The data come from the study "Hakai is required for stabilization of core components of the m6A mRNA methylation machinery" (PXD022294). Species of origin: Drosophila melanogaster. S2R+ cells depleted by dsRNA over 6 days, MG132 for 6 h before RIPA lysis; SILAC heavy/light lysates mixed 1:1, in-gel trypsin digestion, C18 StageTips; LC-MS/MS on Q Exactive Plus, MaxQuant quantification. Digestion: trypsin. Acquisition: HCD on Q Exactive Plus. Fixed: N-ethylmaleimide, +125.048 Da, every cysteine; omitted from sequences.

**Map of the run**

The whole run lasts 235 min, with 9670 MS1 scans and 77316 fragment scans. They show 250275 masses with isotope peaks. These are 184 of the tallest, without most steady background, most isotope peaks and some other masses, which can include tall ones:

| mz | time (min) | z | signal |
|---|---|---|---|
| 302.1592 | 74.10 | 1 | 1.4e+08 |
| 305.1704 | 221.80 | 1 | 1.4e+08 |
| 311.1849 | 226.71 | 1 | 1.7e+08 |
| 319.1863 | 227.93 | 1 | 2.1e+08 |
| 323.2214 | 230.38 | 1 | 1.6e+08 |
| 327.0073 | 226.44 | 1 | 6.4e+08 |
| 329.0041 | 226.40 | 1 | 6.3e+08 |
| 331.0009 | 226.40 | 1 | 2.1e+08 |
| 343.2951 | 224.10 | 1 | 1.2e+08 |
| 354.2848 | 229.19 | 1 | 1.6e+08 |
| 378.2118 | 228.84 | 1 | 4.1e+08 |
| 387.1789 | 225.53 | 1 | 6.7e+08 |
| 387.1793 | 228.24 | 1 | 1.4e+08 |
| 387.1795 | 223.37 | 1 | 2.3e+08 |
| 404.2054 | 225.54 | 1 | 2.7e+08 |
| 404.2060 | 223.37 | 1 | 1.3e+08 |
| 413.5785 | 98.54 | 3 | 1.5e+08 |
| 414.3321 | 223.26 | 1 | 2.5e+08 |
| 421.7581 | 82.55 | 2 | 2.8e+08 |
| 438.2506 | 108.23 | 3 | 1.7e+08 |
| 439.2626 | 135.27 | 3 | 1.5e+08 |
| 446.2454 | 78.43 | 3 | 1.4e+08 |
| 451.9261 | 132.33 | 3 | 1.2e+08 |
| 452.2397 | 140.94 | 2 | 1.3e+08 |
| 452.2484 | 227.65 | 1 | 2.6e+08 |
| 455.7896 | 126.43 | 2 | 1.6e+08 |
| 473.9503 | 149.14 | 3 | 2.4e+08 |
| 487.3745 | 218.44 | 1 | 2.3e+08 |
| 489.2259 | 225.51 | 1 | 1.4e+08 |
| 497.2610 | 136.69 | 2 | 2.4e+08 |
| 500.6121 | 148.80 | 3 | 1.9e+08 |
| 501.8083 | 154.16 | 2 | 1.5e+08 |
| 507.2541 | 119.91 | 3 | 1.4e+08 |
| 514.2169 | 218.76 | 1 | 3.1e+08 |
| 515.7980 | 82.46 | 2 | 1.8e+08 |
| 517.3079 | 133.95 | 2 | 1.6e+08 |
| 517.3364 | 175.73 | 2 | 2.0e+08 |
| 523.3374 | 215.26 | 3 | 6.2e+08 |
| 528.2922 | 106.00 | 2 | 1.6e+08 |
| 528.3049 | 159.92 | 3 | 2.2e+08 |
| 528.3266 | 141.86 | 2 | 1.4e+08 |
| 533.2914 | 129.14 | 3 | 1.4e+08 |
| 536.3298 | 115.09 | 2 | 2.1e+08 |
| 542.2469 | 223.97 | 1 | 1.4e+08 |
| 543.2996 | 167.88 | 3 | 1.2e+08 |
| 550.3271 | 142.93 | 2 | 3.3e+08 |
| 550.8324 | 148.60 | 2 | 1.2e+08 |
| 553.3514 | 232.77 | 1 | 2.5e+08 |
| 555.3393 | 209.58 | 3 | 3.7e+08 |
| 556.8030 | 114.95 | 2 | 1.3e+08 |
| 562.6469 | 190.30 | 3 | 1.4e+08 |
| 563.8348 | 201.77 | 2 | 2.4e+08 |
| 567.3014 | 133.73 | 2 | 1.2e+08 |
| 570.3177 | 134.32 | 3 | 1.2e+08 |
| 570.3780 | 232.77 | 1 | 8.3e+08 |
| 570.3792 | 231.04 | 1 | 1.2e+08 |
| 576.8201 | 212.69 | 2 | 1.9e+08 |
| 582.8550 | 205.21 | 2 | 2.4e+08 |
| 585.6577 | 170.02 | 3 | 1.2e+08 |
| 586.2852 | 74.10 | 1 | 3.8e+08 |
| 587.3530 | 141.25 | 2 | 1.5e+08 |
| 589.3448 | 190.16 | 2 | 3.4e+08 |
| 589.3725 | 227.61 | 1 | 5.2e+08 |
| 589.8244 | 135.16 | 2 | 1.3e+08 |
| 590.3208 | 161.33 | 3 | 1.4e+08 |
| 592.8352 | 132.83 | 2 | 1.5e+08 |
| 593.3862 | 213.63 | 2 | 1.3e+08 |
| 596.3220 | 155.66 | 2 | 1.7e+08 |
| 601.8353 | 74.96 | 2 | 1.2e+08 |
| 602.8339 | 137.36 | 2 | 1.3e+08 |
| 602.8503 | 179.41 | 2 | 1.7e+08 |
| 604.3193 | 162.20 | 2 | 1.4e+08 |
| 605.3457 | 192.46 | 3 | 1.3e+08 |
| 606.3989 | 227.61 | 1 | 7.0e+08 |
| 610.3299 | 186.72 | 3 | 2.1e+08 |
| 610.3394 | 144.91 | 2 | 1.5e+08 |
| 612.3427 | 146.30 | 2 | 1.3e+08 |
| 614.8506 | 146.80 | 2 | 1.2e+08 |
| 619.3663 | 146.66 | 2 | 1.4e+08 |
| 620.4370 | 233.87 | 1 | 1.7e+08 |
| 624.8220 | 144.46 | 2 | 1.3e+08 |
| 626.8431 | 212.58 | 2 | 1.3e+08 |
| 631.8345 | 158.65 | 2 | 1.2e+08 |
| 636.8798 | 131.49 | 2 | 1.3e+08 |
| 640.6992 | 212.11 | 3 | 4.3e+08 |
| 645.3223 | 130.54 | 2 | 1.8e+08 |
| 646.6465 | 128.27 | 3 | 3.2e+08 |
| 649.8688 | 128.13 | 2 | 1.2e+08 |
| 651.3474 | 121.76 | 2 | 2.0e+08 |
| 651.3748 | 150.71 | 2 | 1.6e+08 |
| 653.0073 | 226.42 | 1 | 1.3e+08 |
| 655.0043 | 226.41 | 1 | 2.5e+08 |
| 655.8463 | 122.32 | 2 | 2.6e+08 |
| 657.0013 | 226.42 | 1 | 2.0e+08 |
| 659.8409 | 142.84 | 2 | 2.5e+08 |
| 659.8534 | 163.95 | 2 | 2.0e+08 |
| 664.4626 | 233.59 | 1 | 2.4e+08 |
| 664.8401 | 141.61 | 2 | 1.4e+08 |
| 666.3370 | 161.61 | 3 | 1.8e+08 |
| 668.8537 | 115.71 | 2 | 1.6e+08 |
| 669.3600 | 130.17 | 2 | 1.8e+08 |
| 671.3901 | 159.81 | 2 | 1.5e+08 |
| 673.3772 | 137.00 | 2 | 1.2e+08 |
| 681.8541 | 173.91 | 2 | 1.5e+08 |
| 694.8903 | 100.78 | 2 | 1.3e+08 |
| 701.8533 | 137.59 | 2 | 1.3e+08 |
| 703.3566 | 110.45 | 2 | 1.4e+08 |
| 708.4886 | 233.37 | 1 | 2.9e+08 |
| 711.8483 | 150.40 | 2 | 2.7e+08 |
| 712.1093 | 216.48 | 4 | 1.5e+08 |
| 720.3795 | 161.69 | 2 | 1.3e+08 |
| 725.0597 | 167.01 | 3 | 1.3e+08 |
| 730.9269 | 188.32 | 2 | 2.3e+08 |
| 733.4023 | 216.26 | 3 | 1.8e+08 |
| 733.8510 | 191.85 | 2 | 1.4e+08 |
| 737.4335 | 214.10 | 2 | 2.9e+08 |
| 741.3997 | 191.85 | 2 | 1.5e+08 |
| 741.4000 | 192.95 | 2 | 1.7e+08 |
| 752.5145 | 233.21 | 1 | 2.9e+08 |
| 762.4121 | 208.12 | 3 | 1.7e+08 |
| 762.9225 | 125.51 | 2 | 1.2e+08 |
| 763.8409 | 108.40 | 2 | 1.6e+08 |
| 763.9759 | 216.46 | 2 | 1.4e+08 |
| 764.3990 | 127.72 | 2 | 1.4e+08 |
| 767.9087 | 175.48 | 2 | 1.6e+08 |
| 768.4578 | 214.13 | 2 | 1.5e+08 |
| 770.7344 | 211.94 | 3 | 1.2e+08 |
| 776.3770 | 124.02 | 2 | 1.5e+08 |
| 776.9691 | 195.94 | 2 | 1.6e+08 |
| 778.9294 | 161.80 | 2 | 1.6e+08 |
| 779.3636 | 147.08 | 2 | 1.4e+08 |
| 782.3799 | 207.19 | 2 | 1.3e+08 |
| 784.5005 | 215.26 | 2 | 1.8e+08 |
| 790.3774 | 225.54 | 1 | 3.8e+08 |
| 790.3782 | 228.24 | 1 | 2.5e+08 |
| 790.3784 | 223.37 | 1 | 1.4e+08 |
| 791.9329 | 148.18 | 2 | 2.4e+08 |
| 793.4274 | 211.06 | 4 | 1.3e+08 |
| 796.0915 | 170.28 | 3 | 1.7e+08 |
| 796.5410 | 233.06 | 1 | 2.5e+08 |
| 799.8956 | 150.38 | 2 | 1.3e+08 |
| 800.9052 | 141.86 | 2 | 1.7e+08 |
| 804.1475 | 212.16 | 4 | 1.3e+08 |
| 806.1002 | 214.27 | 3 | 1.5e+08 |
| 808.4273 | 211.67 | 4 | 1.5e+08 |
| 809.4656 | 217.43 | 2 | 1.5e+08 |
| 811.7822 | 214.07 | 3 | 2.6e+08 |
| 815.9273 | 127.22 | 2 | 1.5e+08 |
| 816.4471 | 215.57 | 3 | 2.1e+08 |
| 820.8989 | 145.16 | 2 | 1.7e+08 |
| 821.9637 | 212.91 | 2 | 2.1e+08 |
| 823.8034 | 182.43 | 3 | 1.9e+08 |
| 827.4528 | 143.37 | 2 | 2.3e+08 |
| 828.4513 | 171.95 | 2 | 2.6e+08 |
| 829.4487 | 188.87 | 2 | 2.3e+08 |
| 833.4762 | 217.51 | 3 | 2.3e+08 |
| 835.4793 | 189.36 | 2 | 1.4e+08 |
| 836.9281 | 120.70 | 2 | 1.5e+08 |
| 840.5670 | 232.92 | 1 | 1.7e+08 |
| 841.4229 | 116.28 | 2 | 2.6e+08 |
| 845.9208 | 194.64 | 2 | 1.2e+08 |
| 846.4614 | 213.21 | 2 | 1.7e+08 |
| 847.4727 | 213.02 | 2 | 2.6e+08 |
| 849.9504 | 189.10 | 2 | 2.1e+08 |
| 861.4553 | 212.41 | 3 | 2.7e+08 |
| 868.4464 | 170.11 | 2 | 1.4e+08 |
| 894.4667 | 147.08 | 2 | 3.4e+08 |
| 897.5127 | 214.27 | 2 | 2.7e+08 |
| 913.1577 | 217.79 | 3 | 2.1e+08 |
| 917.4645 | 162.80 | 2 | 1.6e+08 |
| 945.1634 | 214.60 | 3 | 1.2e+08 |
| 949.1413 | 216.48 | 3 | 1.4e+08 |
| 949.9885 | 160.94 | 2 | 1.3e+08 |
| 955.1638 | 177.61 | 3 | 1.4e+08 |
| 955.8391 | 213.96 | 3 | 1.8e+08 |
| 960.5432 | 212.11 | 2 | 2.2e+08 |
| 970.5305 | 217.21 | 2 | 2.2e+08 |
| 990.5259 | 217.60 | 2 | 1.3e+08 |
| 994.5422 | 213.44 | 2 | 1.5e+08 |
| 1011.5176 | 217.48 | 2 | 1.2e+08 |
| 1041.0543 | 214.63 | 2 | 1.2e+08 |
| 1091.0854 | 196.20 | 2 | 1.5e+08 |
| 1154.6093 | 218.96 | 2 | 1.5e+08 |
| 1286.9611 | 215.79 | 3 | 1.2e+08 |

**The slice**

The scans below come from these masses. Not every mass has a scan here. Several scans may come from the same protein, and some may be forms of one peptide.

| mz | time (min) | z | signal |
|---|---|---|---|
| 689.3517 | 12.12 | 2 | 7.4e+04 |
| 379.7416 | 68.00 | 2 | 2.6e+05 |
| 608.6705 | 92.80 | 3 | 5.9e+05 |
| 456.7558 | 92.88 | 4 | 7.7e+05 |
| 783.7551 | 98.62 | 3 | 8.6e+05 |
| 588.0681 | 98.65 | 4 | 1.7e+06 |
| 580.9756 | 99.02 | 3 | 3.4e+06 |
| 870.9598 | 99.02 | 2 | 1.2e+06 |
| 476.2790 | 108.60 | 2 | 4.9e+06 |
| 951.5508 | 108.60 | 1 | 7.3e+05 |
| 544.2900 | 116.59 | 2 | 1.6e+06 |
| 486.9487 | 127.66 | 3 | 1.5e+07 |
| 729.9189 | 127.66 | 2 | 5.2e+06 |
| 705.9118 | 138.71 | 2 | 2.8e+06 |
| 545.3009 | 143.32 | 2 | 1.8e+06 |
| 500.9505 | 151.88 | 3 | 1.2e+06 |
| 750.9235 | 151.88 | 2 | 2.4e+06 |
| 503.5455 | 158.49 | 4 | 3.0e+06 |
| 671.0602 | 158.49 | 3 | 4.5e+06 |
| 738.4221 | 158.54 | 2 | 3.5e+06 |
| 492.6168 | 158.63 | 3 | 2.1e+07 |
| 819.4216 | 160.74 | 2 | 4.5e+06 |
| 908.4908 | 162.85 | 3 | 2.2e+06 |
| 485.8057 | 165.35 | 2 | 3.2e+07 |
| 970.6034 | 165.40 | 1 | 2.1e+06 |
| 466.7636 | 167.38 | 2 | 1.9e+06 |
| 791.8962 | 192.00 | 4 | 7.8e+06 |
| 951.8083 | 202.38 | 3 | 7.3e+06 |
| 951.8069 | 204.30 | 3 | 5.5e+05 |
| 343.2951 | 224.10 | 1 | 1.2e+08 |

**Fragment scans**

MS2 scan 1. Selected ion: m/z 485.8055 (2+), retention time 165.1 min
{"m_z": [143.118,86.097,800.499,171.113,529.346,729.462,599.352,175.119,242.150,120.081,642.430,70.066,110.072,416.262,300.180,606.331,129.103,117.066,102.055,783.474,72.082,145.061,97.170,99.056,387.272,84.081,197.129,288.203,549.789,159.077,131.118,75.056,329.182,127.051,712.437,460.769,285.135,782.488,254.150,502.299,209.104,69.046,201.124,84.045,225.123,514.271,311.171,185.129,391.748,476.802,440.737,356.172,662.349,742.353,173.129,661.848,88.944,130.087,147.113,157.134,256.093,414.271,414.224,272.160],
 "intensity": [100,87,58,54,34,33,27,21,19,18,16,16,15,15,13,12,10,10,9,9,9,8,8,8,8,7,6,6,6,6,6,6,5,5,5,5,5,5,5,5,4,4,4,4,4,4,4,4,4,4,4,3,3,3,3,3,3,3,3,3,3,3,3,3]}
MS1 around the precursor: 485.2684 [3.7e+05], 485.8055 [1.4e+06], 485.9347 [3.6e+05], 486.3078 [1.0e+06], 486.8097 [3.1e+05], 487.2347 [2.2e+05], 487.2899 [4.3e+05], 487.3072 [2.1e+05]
Fragment matches:
175.119: y1
288.203: y2
416.262: y3
529.346: y4
642.430: y5
729.462: y6
800.499: y7
171.113: b2
242.150: b3
329.182: b4
712.437: y6-NH3
782.488: y7-H2O
783.474: y7-NH3
391.748: y7-H2O 2+
311.171: b4-H2O
143.118: a2
476.802: prec-H2O 2+
157.134: IA-CO internal
159.077: AS internal
173.129: SL-CO internal
185.129: IA internal
201.124: SL internal
254.150: IAS-H2O internal
272.160: IAS internal
84.045: imm(Q-NH3)
86.097: imm(L/I)
First choice: GIASLLQLR [confident]
From: Microsomal triacylglycerol transfer protein (Mtp, Q9VIH3)
Probably mixed in: GSELFHAIPDLVR, 3+, precursor 485.26. Ions: b2 145.061, y3 387.272, y4 502.299, y5 599.352, b7 742.353

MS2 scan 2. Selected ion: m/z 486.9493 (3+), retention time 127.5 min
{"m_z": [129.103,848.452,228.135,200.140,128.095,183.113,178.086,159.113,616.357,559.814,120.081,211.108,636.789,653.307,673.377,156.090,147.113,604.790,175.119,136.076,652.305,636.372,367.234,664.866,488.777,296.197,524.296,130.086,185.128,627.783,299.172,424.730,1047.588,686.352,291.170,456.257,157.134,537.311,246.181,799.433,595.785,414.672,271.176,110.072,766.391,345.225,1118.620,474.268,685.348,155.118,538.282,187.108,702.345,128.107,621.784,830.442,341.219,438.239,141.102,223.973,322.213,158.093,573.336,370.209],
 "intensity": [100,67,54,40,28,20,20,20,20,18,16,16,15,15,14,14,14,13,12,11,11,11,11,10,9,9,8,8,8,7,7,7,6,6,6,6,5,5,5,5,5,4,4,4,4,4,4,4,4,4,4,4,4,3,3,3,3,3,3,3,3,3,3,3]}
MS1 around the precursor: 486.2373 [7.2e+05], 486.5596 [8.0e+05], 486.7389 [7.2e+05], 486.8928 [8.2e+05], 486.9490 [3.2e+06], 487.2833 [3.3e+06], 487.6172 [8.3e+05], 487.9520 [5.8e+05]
Fragment matches:
147.113: y1
246.181: y2
636.372: y6
848.452: y8
424.730: y8 2+
488.777: y9 2+
1047.588: y10
524.296: y10 2+
1118.620: y11
559.814: y11 2+
616.357: y12 2+
673.377: y13 2+
228.135: b2
341.219: b3
129.103: y1-H2O
130.086: y1-NH3
830.442: y8-H2O
664.866: y13-NH3 2+
211.108: b2-NH3
200.140: a2
157.134: LA-CO internal
185.128: LA internal
271.176: AAK internal
299.172: NLA internal
370.209: NLAA internal
120.081: imm(F)
First choice: LNLAAKPDVGSFVK [confident]
From: Microsomal triacylglycerol transfer protein (Mtp, Q9VIH3)

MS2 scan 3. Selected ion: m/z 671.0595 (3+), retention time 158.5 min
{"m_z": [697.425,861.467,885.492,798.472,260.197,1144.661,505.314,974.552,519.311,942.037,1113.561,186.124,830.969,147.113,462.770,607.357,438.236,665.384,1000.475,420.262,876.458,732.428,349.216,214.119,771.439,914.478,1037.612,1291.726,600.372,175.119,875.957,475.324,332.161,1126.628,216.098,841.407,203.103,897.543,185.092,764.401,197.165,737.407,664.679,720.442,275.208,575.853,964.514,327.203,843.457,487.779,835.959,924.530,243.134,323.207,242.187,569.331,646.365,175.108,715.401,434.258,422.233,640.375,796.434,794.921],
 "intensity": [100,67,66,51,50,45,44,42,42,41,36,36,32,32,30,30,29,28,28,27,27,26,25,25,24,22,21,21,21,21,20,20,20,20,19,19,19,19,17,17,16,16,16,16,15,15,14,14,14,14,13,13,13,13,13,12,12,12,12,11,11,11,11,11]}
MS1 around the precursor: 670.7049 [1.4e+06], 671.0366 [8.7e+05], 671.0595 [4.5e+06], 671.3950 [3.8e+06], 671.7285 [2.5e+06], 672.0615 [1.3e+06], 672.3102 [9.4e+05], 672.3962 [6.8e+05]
Fragment matches:
147.113: y1
275.208: y2
475.324: y4
732.428: y6
861.467: y7
974.552: y8
487.779: y8 2+
1144.661: y10
1291.726: y11
646.365: y11 2+
771.439: y13 2+
835.959: y14 2+
885.492: y15 2+
942.037: y16 2+
242.187: b2
607.357: b5
720.442: b6
434.258: b7 2+
924.530: b8
462.770: b8 2+
1037.612: b9
519.311: b9 2+
575.853: b10 2+
640.375: b11 2+
715.401: y6-NH3
843.457: y7-H2O
422.233: y7-H2O 2+
665.384: prec-NH3 3+
243.134: LE internal
First choice: KIVEHLFGLLEQESIKK [confident]
From: Microsomal triacylglycerol transfer protein (Mtp, Q9VIH3)
Probably mixed in: TTFPFKDYIVTPPKDLK, 3+, precursor 670.70. Ions: b2 203.103, y2 260.197, y5 600.372, y6 697.425, y7 798.472, y8 897.543, b8 1000.475, b9 1113.561

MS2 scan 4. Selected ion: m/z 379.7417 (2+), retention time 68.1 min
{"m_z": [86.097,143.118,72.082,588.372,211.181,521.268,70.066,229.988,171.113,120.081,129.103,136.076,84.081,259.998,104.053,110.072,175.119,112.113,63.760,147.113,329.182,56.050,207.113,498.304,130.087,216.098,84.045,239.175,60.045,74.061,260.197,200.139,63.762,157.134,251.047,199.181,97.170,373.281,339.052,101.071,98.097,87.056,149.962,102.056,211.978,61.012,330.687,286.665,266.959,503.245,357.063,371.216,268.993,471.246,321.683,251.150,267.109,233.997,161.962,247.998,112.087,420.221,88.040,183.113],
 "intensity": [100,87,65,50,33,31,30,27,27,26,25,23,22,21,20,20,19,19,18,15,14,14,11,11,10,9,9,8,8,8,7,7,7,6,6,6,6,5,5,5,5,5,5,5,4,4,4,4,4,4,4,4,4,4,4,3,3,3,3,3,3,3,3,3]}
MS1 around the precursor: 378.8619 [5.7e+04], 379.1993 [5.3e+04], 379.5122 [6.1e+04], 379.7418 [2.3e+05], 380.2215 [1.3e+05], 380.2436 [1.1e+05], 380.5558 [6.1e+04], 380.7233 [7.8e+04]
Fragment matches: no assignments
First choice: unassigned

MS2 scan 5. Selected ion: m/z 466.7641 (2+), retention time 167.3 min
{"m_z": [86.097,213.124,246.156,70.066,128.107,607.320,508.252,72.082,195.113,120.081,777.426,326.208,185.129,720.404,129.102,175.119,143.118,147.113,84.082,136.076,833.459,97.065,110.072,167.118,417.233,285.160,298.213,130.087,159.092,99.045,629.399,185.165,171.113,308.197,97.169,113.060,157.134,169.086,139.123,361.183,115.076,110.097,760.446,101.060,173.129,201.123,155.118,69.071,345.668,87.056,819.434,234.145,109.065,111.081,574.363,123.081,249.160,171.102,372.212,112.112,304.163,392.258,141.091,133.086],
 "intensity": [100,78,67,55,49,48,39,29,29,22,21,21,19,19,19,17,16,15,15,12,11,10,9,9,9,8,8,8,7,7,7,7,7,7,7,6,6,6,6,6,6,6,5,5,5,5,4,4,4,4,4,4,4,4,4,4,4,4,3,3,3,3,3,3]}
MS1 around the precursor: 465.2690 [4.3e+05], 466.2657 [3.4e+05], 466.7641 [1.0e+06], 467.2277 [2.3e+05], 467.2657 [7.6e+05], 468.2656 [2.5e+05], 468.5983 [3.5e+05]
Fragment matches: no assignments
First choice: no confident match

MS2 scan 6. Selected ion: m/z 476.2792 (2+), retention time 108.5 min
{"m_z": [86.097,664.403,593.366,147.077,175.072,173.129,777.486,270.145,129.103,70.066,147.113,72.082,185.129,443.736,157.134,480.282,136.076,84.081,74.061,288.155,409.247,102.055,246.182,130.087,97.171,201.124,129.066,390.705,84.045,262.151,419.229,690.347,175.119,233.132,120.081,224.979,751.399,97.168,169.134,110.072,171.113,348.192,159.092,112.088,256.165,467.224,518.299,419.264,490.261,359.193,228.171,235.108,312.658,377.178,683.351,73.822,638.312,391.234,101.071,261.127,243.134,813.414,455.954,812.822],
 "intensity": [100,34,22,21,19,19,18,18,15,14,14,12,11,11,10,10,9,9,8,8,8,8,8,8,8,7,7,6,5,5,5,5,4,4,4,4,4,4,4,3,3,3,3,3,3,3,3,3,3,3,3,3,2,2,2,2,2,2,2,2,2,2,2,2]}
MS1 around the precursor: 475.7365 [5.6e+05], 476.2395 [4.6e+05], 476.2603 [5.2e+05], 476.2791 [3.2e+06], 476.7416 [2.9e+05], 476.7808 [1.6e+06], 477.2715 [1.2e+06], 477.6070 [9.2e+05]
Fragment matches:
147.113: y1
246.182: y2
409.247: y3
480.282: y4
593.366: y5
664.403: y6
777.486: y7
175.072: b2
288.155: b3
359.193: b4
129.103: y1-H2O
130.087: y1-NH3
228.171: y2-H2O
391.234: y3-H2O
270.145: b3-H2O
147.077: a2
157.134: LA-CO internal
173.129: SL-CO internal
185.129: LA internal
201.124: SL internal
235.108: AY internal
256.165: ALA internal
348.192: LAY internal
419.229: ALAY internal
72.082: imm(V)
84.081: imm(K-NH3)
86.097: imm(L/I)
136.076: imm(Y)
First choice: SSLALAYVK [confident]
From: Microsomal triacylglycerol transfer protein (Mtp, Q9VIH3)

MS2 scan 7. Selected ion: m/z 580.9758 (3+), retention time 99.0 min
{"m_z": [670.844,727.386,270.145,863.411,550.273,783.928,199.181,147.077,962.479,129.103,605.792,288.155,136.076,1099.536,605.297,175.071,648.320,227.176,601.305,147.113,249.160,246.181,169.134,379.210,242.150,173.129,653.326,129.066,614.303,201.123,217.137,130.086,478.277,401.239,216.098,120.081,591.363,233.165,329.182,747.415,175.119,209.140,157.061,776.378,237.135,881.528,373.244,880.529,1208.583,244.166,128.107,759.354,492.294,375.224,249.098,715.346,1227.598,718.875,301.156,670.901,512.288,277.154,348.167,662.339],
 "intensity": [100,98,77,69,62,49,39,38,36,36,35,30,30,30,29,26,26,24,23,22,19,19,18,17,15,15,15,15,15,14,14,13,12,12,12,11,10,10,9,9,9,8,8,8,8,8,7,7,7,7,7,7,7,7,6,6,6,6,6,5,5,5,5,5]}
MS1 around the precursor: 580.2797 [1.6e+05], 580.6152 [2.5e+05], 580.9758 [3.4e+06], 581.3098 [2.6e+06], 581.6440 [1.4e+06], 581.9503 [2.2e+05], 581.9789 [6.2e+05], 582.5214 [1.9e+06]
Fragment matches:
147.113: y1
246.181: y2
375.224: y3
648.320: y6
776.378: y7
863.411: y8
962.479: y9
1099.536: y10
550.273: y10 2+
1227.598: y11
614.303: y11 2+
670.844: y12 2+
727.386: y13 2+
783.928: y14 2+
175.071: b2
288.155: b3
401.239: b4
129.103: y1-H2O
130.086: y1-NH3
759.354: y7-NH3
605.297: y11-H2O 2+
605.792: y11-NH3 2+
718.875: y13-NH3 2+
157.061: b2-H2O
270.145: b3-H2O
147.077: a2
373.244: a4
173.129: SL-CO internal
199.181: LI-CO internal
201.123: SL internal
209.140: HV-CO internal
216.098: SQ internal
227.176: LI internal
237.135: HV internal
242.150: LQ internal
379.210: LQH internal
478.277: LQHV internal
492.294: ILQH internal
First choice: SSLILQHVSQGSEEVK [confident]
From: Microsomal triacylglycerol transfer protein (Mtp, Q9VIH3)

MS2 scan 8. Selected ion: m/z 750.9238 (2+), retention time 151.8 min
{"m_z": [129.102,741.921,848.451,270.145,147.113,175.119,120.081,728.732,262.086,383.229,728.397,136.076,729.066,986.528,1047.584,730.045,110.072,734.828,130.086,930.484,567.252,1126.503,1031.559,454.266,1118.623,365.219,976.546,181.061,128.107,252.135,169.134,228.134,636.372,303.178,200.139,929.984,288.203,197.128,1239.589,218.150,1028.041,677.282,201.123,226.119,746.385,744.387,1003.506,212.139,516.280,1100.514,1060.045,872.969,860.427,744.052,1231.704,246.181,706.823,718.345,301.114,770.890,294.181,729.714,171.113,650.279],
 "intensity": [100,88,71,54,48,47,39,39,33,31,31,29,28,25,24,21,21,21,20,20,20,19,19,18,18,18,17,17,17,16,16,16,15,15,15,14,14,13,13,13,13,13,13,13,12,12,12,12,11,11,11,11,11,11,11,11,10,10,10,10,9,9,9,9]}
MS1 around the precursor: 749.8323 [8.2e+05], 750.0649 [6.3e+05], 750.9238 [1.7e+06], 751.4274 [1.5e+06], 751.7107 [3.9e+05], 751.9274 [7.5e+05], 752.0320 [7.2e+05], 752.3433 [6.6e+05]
Relative to scan 2, this peptide measures about 42.01 Da heavier. Shared peaks include that scan's y1, y2, y6, y8, y10 and y11. Shifted by that mass: that scan's b2 to 270.145, b3 to 383.229.
Fragment matches:
147.113: y1
246.181: y2
636.372: y6
848.451: y8
976.546: y9
1047.584: y10
1118.623: y11
1231.704: y12
270.145: b2
383.229: b3
454.266: b4
129.102: y1-H2O
130.086: y1-NH3
252.135: b2-H2O
365.219: b3-H2O
128.107: a1
741.921: prec-H2O 2+
120.081: imm(F)
First choice: [Acetyl]-LNLAAKPDVGSFVK [probable]
From: Microsomal triacylglycerol transfer protein (Mtp, Q9VIH3)

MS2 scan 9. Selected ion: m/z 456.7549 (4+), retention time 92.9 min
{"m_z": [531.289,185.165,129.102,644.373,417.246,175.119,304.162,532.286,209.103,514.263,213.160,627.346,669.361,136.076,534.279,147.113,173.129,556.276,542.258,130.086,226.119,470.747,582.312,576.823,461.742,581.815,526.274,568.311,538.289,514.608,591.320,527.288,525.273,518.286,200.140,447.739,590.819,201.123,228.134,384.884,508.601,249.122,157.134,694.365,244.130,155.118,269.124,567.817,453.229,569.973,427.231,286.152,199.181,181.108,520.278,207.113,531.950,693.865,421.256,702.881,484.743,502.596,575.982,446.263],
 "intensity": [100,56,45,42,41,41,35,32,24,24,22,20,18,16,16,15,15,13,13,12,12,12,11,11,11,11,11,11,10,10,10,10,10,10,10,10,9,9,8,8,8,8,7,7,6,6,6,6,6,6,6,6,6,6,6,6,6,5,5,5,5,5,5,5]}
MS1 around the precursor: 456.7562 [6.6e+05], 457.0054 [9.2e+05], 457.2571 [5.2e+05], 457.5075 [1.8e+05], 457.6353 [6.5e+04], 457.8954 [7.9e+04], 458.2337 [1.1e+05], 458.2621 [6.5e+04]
Fragment matches:
175.119: y1
304.162: y2
417.246: y3
531.289: y4
644.373: y5
213.160: b2
421.256: b4
534.279: b10 2+
590.819: b11 2+
286.152: y2-H2O
514.263: y4-NH3
627.346: y5-NH3
693.865: y12-NH3 2+
591.320: b6-H2O
525.273: b10-H2O 2+
581.815: b11-H2O 2+
582.312: b11-NH3 2+
185.165: a2
173.129: SL-CO internal
181.108: AH-CO internal
200.140: LN-CO internal
201.123: SL internal
209.103: AH internal
228.134: LN internal
244.130: KD internal
694.365: y12-NH3 2+ 13C
First choice: VIAHTSKDQSLLNLER [confident]
From: Microsomal triacylglycerol transfer protein (Mtp, Q9VIH3)

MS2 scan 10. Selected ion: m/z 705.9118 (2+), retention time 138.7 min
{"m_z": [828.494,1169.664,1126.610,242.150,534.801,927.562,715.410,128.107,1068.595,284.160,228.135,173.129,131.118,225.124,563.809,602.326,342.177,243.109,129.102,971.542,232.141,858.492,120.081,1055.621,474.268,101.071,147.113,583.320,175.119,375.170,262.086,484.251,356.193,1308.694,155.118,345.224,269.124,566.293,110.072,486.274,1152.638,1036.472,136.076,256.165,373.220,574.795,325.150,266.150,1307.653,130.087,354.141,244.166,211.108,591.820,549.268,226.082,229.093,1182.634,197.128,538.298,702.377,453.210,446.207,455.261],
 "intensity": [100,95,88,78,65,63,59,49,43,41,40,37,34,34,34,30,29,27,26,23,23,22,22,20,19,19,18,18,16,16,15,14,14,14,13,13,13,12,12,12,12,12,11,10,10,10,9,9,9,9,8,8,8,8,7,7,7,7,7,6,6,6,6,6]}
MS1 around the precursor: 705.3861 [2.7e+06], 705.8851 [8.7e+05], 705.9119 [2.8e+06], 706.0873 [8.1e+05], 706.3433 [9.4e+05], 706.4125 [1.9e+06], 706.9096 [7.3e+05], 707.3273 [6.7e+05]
Fragment matches:
175.119: y1
232.141: y2
345.224: y3
474.268: y4
602.326: y5
715.410: y6
828.494: y7
927.562: y8
1055.621: y9
1169.664: y10
242.150: b2
356.193: b3
484.251: b4
583.320: b5
1152.638: y10-NH3
225.124: b2-NH3
566.293: b5-NH3
243.109: QN internal
455.261: NQVI internal
101.071: imm(Q)
First choice: LQNQVILQELGR [probable]
From: Microsomal triacylglycerol transfer protein (Mtp, Q9VIH3)
Probably mixed in: LNNPPEDLISAVK, 2+, precursor 705.39. Ions: y1 147.113, b2 228.135, b3 342.177, y9 971.542, y10 1068.595, y11 1182.634

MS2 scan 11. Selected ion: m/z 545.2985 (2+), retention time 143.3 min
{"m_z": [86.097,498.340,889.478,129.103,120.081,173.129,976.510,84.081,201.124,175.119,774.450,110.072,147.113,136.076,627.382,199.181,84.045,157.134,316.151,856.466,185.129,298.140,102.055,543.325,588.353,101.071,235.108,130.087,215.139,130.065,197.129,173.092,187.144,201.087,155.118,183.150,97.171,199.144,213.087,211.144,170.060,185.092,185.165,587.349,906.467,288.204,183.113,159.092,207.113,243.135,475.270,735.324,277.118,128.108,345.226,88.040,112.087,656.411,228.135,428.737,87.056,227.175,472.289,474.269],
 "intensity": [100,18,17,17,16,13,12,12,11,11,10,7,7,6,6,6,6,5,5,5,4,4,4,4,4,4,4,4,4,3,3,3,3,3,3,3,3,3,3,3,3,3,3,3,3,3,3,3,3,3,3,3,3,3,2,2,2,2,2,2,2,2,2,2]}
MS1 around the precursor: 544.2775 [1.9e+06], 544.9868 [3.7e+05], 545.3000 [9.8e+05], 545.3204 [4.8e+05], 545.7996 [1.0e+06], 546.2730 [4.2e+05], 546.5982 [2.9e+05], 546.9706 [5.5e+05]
Fragment matches:
175.119: y1
288.204: y2
498.340: y4
627.382: y5
774.450: y6
889.478: y7
976.510: y8
201.124: b2
316.151: b3
183.113: b2-H2O
298.140: b3-H2O
173.129: a2
183.150: PL-CO internal
199.181: LL-CO internal
211.144: PL internal
227.175: LL internal
277.118: FE internal
84.045: imm(E-H2O)
86.097: imm(L/I)
88.040: imm(D)
102.055: imm(E)
112.087: imm(R-NH3)
120.081: imm(F)
First choice: LSDFEPLLR [confident]
From: Torsin-like protein (Torsin, O77277)

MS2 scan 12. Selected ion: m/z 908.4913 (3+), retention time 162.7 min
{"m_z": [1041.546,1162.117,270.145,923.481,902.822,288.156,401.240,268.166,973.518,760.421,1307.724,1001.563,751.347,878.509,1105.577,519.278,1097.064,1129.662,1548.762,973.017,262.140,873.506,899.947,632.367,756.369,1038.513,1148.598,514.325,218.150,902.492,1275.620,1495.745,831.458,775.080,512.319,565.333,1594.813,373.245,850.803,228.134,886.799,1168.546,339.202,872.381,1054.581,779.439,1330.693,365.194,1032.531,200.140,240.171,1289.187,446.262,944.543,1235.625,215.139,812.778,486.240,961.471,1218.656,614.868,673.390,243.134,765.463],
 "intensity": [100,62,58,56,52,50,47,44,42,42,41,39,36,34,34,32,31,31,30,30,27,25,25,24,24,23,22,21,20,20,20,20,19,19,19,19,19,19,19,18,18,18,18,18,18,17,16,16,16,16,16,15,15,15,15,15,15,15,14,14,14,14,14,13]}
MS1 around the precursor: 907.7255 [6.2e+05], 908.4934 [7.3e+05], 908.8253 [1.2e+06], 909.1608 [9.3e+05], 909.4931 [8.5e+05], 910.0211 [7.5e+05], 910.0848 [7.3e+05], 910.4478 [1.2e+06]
Compared with scan 7, the neutral mass is about 982.55 Da heavier. The peaks in common include that scan's b3 and b4. Moved by the same mass, divided by the ion's charge: that scan's y1 to 1129.662 (y10 here), y10 2+ to 1041.546 (y19 2+ here), y11 2+ to 1105.577 (y20 2+ here), y12 2+ to 1162.117 (y21 2+ here), y13 2+ to 1218.656 (y22 2+ here).
Fragment matches:
262.140: y2
519.278: y5
632.367: y6
760.421: y7
873.506: y8
1001.563: y9
1129.662: y10
565.333: y10 2+
614.868: y11 2+
923.481: y17 2+
973.017: y18 2+
1041.546: y19 2+
1105.577: y20 2+
1162.117: y21 2+
1218.656: y22 2+
812.778: y22 3+
288.156: b3
401.240: b4
514.325: b5
779.439: b7
878.509: b8
1495.745: b14
1594.813: b15
1289.187: b24 2+
1097.064: y20-NH3 2+
270.145: b3-H2O
973.518: b18-H2O 2+
373.245: a4
902.492: prec-H2O 3+
902.822: prec-NH3 3+
365.194: QHV internal
First choice: SSLILQHVSQGSEEVKQLQLGSLDK [confident]
From: Microsomal triacylglycerol transfer protein (Mtp, Q9VIH3)

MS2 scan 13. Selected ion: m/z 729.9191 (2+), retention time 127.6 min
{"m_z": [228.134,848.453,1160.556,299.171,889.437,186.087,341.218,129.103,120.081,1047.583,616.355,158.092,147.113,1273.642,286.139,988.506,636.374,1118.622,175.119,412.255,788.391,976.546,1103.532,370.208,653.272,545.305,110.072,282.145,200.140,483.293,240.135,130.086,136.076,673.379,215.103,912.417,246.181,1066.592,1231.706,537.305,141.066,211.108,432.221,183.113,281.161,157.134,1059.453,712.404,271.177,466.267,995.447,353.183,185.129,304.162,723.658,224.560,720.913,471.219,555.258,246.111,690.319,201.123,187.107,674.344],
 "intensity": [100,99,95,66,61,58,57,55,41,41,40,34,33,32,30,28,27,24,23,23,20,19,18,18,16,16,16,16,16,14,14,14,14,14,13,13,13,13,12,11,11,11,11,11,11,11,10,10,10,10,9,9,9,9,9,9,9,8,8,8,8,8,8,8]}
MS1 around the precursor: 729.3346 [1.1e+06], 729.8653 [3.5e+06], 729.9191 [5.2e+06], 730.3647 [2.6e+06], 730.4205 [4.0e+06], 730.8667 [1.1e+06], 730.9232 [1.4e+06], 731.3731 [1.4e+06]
The same neutral mass as scan 2, at another charge and at about the same time. The peaks in common include that scan's y1, y2, y6, y8, y10, y11, y12 2+ and y13 2+.
Fragment matches:
147.113: y1
246.181: y2
537.305: y5
636.374: y6
848.453: y8
976.546: y9
1047.583: y10
1118.622: y11
1231.706: y12
616.355: y12 2+
673.379: y13 2+
228.134: b2
341.218: b3
412.255: b4
483.293: b5
1066.592: b11
129.103: y1-H2O
130.086: y1-NH3
211.108: b2-NH3
466.267: b5-NH3
200.140: a2
720.913: prec-H2O 2+
157.134: LA-CO internal
185.129: LA internal
187.107: DV-CO internal
215.103: DV internal
271.177: AAK internal
370.208: NLAA internal
120.081: imm(F)
First choice: LNLAAKPDVGSFVK [confident]
From: Microsomal triacylglycerol transfer protein (Mtp, Q9VIH3)
Probably mixed in: NALGDVTNELQER, 2+, precursor 729.86. Ions: y1 175.119, b2 186.087, b3 299.171, y2 304.162, y3 432.221, b5 471.219, y4 545.305, y5 674.344, y6 788.391, y7 889.437, y8 988.506, y9 1103.532, y10 1160.556, y11 1273.642

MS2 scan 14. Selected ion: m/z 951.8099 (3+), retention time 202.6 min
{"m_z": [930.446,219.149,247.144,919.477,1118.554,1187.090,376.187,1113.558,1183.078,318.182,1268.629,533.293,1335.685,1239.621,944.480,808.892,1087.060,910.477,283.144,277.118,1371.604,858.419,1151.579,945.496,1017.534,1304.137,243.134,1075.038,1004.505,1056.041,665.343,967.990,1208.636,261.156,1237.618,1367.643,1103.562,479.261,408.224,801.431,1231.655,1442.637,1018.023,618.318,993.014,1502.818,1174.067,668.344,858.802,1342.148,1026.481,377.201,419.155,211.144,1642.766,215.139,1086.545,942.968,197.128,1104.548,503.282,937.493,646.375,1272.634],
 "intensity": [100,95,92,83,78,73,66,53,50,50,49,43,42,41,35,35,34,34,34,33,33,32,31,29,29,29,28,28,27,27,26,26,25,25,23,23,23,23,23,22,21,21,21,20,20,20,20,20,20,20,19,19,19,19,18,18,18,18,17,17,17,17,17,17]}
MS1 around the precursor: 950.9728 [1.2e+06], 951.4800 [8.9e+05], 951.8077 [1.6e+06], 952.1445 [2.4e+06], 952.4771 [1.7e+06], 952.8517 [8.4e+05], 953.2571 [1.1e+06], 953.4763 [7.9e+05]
Fragment matches:
503.282: y4
1103.562: y9
1231.655: y10
1502.818: y13
910.477: y16 2+
967.990: y17 2+
1017.534: y18 2+
1075.038: y19 2+
1118.554: y20 2+
1183.078: y21 2+
1239.621: y22 2+
1304.137: y23 2+
247.144: b2
376.187: b3
618.318: b5
1174.067: y21-H2O 2+
219.149: a2
First choice: VFELESDVDGM[Oxidation]ISAIKEQTLEDQLK [confident]
From: Microsomal triacylglycerol transfer protein (Mtp, Q9VIH3)
Probably mixed in: GLFYFDNSYRPVSLEQQYIGVTEK, 3+, precursor 951.81. Ions: b3 318.182, y3 377.201, y5 533.293, y6 646.375

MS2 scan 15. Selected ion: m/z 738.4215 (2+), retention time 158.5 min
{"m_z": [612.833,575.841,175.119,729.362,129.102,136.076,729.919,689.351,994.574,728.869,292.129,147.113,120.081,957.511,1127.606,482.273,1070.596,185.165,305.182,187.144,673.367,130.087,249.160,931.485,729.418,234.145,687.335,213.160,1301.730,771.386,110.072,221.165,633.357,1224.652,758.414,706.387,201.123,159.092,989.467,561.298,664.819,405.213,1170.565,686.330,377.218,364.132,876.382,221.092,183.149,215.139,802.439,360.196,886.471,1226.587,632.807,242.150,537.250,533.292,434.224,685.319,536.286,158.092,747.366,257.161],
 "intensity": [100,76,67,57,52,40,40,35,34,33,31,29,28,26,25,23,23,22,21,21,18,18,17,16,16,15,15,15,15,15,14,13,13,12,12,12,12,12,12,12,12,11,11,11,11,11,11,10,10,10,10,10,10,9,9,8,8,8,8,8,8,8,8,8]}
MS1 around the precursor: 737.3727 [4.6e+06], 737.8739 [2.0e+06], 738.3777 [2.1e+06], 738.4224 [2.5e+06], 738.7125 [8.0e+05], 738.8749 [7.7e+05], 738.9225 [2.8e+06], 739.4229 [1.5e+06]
Fragment matches:
175.119: y1
994.574: y8
575.841: y9 2+
633.357: y10 2+
482.273: b4
1301.730: b11
158.092: y1-NH3
257.161: y2-NH3
673.367: y11-NH3 2+
536.286: b9-H2O 2+
183.149: a2
729.418: prec-H2O 2+
120.081: imm(F)
136.076: imm(Y)
First choice: IPDRPFYISLVR [probable]
From: Microsomal triacylglycerol transfer protein (Mtp, Q9VIH3)

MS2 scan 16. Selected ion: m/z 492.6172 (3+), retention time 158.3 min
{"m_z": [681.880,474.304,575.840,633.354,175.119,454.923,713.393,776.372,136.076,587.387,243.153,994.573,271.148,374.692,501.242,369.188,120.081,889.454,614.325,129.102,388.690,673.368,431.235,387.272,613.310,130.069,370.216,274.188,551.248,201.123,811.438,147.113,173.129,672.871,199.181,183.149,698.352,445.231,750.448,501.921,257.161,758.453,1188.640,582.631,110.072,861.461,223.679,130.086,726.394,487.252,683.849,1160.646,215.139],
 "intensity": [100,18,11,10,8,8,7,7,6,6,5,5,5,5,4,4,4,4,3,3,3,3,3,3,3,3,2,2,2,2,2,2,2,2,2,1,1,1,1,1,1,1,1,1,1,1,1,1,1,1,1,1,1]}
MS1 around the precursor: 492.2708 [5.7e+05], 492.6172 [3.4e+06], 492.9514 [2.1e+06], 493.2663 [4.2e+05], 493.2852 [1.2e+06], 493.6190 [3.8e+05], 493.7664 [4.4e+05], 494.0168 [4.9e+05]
The same neutral mass as scan 15, in a different charge state and at about the same time. Shared peaks include scan 15's y1, y8, y9 2+ and y10 2+.
Fragment matches:
175.119: y1
274.188: y2
387.272: y3
474.304: y4
587.387: y5
750.448: y6
994.573: y8
575.840: y9 2+
633.354: y10 2+
681.880: y11 2+
454.923: y11 3+
726.394: b6
889.454: b7
445.231: b7 2+
257.161: y2-NH3
672.871: y11-H2O 2+
673.368: y11-NH3 2+
183.149: a2
861.461: a7
173.129: IS-CO internal
201.123: IS internal
369.188: PDR internal
613.310: PDRPF internal
776.372: PDRPFY internal
120.081: imm(F)
136.076: imm(Y)
First choice: IPDRPFYISLVR [confident]
From: Microsomal triacylglycerol transfer protein (Mtp, Q9VIH3)

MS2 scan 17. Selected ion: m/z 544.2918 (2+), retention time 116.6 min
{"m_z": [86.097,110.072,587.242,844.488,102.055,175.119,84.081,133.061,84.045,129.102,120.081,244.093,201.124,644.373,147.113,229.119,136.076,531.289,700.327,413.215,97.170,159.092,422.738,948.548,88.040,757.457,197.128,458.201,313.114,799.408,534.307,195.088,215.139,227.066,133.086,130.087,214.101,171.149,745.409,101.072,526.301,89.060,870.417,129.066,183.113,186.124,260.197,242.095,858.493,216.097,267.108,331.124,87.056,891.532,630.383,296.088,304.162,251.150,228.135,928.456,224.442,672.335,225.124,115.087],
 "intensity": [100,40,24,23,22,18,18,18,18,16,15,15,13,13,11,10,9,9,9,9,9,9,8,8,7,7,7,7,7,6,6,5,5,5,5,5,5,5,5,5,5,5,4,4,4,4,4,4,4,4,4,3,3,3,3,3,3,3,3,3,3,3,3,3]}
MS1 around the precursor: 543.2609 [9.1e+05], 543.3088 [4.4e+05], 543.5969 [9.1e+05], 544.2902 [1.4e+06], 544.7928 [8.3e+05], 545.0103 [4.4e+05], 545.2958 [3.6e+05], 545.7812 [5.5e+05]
Relative to scan 9, this peptide measures about 736.42 Da lighter. The peaks in common include scan 9's y1, y2, y4 and y5.
Fragment matches:
175.119: y1
304.162: y2
531.289: y4
644.373: y5
757.457: y6
844.488: y7
244.093: b2
331.124: b3
227.066: b2-NH3
313.114: b3-H2O
88.040: a1
216.097: a2
84.045: imm(E-H2O)
86.097: imm(L/I)
87.056: imm(N)
101.072: imm(Q)
102.055: imm(E)
First choice: DQSLLNLER [confident]
From: Microsomal triacylglycerol transfer protein (Mtp, Q9VIH3)
Probably mixed in: RDADELESWIHEK, 3+, precursor 543.26. Ions: y1 147.113, y3 413.215, b4 458.201, y4 526.301, b5 587.242, b6 700.327, y6 799.408, y7 928.456

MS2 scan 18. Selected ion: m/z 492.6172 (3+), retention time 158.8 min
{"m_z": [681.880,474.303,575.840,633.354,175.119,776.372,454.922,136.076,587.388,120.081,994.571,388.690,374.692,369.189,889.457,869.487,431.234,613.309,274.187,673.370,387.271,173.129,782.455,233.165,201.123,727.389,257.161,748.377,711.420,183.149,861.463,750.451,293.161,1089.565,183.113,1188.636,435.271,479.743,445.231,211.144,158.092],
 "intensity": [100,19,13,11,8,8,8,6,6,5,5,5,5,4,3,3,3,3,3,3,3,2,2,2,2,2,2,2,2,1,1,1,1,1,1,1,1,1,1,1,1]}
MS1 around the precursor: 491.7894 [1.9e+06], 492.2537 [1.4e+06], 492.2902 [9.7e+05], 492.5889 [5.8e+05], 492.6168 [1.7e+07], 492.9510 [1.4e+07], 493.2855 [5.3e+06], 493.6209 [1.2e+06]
The same precursor as scan 16 and at about the same time. Recurring here: that scan's y4, y5, y6, y8, y9 2+, y10 2+, y11 2+ and y11 3+.
Fragment matches:
175.119: y1
274.187: y2
387.271: y3
474.303: y4
587.388: y5
750.451: y6
994.571: y8
575.840: y9 2+
633.354: y10 2+
681.880: y11 2+
454.922: y11 3+
211.144: b2
889.457: b7
445.231: b7 2+
1089.565: b9
158.092: y1-NH3
257.161: y2-NH3
673.370: y11-NH3 2+
183.149: a2
861.463: a7
173.129: IS-CO internal
183.113: IS-H2O internal
201.123: IS internal
369.189: PDR internal
613.309: PDRPF internal
776.372: PDRPFY internal
120.081: imm(F)
136.076: imm(Y)
First choice: IPDRPFYISLVR [confident]
From: Microsomal triacylglycerol transfer protein (Mtp, Q9VIH3)

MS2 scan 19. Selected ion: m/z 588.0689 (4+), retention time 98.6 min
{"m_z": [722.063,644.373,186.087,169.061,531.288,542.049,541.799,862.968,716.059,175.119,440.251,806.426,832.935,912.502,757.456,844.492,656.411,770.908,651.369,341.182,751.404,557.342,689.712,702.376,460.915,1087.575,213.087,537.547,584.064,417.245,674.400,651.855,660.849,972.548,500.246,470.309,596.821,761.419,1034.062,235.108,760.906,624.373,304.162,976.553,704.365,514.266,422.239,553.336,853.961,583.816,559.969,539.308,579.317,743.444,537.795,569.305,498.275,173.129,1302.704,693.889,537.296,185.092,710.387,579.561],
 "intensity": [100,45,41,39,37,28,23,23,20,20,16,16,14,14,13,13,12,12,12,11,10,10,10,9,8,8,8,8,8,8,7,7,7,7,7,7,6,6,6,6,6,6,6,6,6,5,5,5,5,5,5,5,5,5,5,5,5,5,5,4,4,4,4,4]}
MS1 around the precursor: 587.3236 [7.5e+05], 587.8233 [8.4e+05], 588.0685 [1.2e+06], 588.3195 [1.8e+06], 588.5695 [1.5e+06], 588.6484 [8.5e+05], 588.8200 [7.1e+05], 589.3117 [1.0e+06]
Compared with scan 9, this peptide measures about 525.26 Da heavier. Shared peaks include that scan's y1, y2, y3, y4 and y5.
Fragment matches:
175.119: y1
304.162: y2
417.245: y3
531.288: y4
644.373: y5
757.456: y6
844.492: y7
972.548: y8
1087.575: y9
1302.704: y11
651.855: y11 2+
702.376: y12 2+
770.908: y13 2+
806.426: y14 2+
862.968: y15 2+
912.502: y16 2+
976.553: y17 2+
651.369: y17 3+
1034.062: y18 2+
689.712: y18 3+
722.063: y19 3+
541.799: y19 4+
186.087: b2
569.305: b16 3+
853.961: y15-H2O 2+
169.061: b2-NH3
583.816: prec-NH3 4+
185.092: PD-CO internal
213.087: PD internal
341.182: PDK internal
440.251: PDKV internal
553.336: PDKVI internal
624.373: PDKVIA internal
542.049: y19 4+ 13C
584.064: prec-NH3 4+ 13C
First choice: GQPDKVIAHTSKDQSLLNLER [confident]
From: Microsomal triacylglycerol transfer protein (Mtp, Q9VIH3)

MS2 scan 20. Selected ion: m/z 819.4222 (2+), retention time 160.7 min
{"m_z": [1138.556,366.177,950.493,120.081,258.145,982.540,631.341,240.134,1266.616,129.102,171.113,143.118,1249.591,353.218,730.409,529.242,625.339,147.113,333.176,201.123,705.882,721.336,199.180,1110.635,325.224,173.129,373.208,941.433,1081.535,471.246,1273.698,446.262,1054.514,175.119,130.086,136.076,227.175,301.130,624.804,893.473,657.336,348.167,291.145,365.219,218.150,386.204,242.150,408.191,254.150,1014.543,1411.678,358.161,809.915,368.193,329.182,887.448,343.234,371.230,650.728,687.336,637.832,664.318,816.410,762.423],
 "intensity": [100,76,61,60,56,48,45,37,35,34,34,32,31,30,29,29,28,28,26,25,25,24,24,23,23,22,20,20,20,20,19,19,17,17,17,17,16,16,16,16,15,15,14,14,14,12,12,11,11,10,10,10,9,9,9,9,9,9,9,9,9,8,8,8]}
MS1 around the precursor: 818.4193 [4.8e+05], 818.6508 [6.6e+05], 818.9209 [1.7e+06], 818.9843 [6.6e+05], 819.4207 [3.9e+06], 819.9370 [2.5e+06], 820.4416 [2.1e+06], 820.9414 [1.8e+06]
Fragment matches:
147.113: y1
333.176: y3
446.262: y4
631.341: y6
730.409: y7
893.473: y8
950.493: y9
1081.535: y10
1138.556: y11
1266.616: y12
171.113: b2
258.145: b3
371.230: b4
129.102: y1-H2O
130.086: y1-NH3
1249.591: y12-NH3
624.804: y12-H2O 2+
240.134: b3-H2O
353.218: b4-H2O
143.118: a2
343.234: a4
809.915: prec-H2O 2+
173.129: LS-CO internal
201.123: LS internal
242.150: IQ internal
329.182: SIQ internal
386.204: SIQG internal
136.076: imm(Y)
First choice: GLSIQGMGYVGQLGEK isolated at M+1 [probable]
From: C11.1, isoform A (c11.1, Q9W350)

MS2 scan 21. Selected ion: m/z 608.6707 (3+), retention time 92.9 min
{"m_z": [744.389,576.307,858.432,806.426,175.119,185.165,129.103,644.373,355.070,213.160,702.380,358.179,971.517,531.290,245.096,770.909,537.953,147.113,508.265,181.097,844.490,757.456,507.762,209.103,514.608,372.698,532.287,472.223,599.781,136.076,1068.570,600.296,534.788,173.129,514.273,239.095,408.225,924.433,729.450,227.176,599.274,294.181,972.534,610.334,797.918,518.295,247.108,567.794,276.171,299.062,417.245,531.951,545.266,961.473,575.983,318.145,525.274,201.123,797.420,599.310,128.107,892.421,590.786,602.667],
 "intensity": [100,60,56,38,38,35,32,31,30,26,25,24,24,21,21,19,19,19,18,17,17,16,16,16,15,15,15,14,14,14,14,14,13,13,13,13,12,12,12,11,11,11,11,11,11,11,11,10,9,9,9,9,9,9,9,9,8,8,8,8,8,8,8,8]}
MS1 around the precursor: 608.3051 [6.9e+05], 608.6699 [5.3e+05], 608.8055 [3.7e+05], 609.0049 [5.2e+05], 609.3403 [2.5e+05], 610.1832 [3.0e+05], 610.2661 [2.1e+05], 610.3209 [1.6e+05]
The same neutral mass as scan 9, at another charge and at about the same time. The peaks in common include that scan's b2, y1, y3, y4 and y5.
Fragment matches:
175.119: y1
417.245: y3
531.290: y4
644.373: y5
757.456: y6
844.490: y7
702.380: y12 2+
770.909: y13 2+
514.273: y13 3+
806.426: y14 2+
537.953: y14 3+
213.160: b2
797.420: y14-H2O 2+
797.918: y14-NH3 2+
525.274: b10-H2O 2+
185.165: a2
602.667: prec-H2O 3+
514.608: y13 3+ 13C
First choice: VIAHTSKDQSLLNLER [confident]
From: Microsomal triacylglycerol transfer protein (Mtp, Q9VIH3)
Probably mixed in: M[Oxidation]PLNPETLER, 2+, precursor 608.30. Ions: b2 245.096, b3 358.179, b4 472.223, y4 518.295, y6 744.389, y7 858.432, y8 971.517, y9 1068.570

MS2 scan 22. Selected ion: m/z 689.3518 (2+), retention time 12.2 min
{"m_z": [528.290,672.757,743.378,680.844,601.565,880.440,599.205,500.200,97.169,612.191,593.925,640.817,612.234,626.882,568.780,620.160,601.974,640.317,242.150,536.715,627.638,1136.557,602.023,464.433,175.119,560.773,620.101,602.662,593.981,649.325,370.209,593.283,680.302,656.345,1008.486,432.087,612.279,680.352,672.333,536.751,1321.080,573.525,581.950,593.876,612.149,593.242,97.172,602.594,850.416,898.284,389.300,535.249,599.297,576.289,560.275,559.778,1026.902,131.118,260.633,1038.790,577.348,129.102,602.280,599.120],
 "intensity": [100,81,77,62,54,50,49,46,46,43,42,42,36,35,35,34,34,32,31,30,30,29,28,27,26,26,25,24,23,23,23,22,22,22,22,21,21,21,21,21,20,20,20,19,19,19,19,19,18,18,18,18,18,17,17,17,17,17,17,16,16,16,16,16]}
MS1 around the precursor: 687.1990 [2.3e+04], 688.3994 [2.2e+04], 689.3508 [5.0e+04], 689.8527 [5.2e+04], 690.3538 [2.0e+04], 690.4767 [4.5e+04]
Fragment matches:
175.119: y1
528.290: y4
656.345: y5
743.378: y6
880.440: y7
1136.557: y9
568.780: y9 2+
242.150: b2
370.209: b3
850.416: b7
559.778: y9-H2O 2+
680.352: prec-H2O 2+
680.844: prec-NH3 2+
560.275: y9-H2O 2+ 13C
First choice: LQQQHSQPQQR [confident]
From: Moody, isoform C (moody, M9MS14)

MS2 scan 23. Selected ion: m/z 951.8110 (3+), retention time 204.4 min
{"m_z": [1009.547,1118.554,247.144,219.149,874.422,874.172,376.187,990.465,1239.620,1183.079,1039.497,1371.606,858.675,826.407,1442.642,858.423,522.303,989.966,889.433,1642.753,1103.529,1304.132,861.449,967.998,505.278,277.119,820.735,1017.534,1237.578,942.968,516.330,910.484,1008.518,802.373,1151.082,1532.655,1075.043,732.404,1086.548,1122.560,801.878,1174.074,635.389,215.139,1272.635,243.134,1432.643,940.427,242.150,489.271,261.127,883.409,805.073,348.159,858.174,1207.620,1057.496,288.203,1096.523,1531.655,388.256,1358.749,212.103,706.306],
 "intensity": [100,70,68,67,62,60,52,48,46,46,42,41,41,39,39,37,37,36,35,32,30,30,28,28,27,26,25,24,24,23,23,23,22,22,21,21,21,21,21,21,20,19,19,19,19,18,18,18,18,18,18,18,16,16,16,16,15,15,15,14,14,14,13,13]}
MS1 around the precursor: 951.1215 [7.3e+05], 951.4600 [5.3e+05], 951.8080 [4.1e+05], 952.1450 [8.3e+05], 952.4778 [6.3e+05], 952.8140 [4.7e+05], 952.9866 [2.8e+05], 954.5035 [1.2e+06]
Same precursor as scan 14, but 2 min later. Recurring here: that scan's y16 2+, y17 2+, y18 2+, y19 2+, y20 2+, y21 2+, y22 2+ and y23 2+.
Fragment matches:
388.256: y3
910.484: y16 2+
967.998: y17 2+
1017.534: y18 2+
1075.043: y19 2+
1118.554: y20 2+
1183.079: y21 2+
1239.620: y22 2+
1304.132: y23 2+
247.144: b2
376.187: b3
489.271: b4
1008.518: y18-H2O 2+
1151.082: y21-CH4SO 2+
1174.074: y21-H2O 2+
1207.620: y22-CH4SO 2+
802.373: b7-H2O
219.149: a2
348.159: M[Oxidation]IS internal
First choice: VFELESDVDGM[Oxidation]ISAIKEQTLEDQLK [probable]
From: Microsomal triacylglycerol transfer protein (Mtp, Q9VIH3)

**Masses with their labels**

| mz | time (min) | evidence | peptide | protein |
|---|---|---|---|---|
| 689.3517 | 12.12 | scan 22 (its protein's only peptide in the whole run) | LQQQHSQPQQR | moody (rests on one peptide) |
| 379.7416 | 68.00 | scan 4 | unknown | - |
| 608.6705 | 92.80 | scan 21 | VIAHTSKDQSLLNLER | Mtp |
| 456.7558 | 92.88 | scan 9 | VIAHTSKDQSLLNLER | Mtp |
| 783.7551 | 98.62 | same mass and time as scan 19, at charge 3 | GQPDKVIAHTSKDQSLLNLER | Mtp |
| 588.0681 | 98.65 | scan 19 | GQPDKVIAHTSKDQSLLNLER | Mtp |
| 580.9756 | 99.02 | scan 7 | SSLILQHVSQGSEEVK | Mtp |
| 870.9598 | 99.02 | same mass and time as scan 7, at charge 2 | SSLILQHVSQGSEEVK | Mtp |
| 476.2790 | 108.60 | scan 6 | SSLALAYVK | Mtp |
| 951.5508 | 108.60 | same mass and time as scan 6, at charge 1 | SSLALAYVK | Mtp |
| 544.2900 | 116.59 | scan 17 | DQSLLNLER | Mtp |
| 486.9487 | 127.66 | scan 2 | LNLAAKPDVGSFVK | Mtp |
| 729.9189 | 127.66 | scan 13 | LNLAAKPDVGSFVK | Mtp |
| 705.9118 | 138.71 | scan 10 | LQNQVILQELGR | Mtp |
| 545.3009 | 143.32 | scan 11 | LSDFEPLLR | Torsin |
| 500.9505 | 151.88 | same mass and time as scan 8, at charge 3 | [Acetyl]-LNLAAKPDVGSFVK | Mtp |
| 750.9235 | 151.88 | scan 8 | [Acetyl]-LNLAAKPDVGSFVK | Mtp |
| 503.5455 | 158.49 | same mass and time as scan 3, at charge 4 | KIVEHLFGLLEQESIKK | Mtp |
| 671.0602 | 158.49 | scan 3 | KIVEHLFGLLEQESIKK | Mtp |
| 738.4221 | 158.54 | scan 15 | IPDRPFYISLVR | Mtp |
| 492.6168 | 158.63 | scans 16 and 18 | IPDRPFYISLVR | Mtp |
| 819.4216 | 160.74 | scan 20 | GLSIQGMGYVGQLGEK isolated at M+1 | c11.1 |
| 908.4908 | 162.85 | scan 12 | SSLILQHVSQGSEEVKQLQLGSLDK | Mtp |
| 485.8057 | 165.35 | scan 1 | GIASLLQLR | Mtp |
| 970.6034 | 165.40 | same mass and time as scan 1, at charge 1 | GIASLLQLR | Mtp |
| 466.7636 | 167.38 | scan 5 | unknown | - |
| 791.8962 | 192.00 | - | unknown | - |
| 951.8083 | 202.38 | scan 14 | VFELESDVDGM[Oxidation]ISAIKEQTLEDQLK | Mtp |
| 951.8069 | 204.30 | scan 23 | VFELESDVDGM[Oxidation]ISAIKEQTLEDQLK | Mtp |
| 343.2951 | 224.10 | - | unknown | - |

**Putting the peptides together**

- Scans 1, 2, 3, 6, 7, 8, 9, 10, 12, 13, 14, 15, 16, 17, 18, 19, 21 and 23: 12 peptides of Microsomal triacylglycerol transfer protein (Mtp, Q9VIH3). These scans cover residues 40-51, 101-142, 222-260, 271-295, 309-317 and 394-410 of its 886 residues.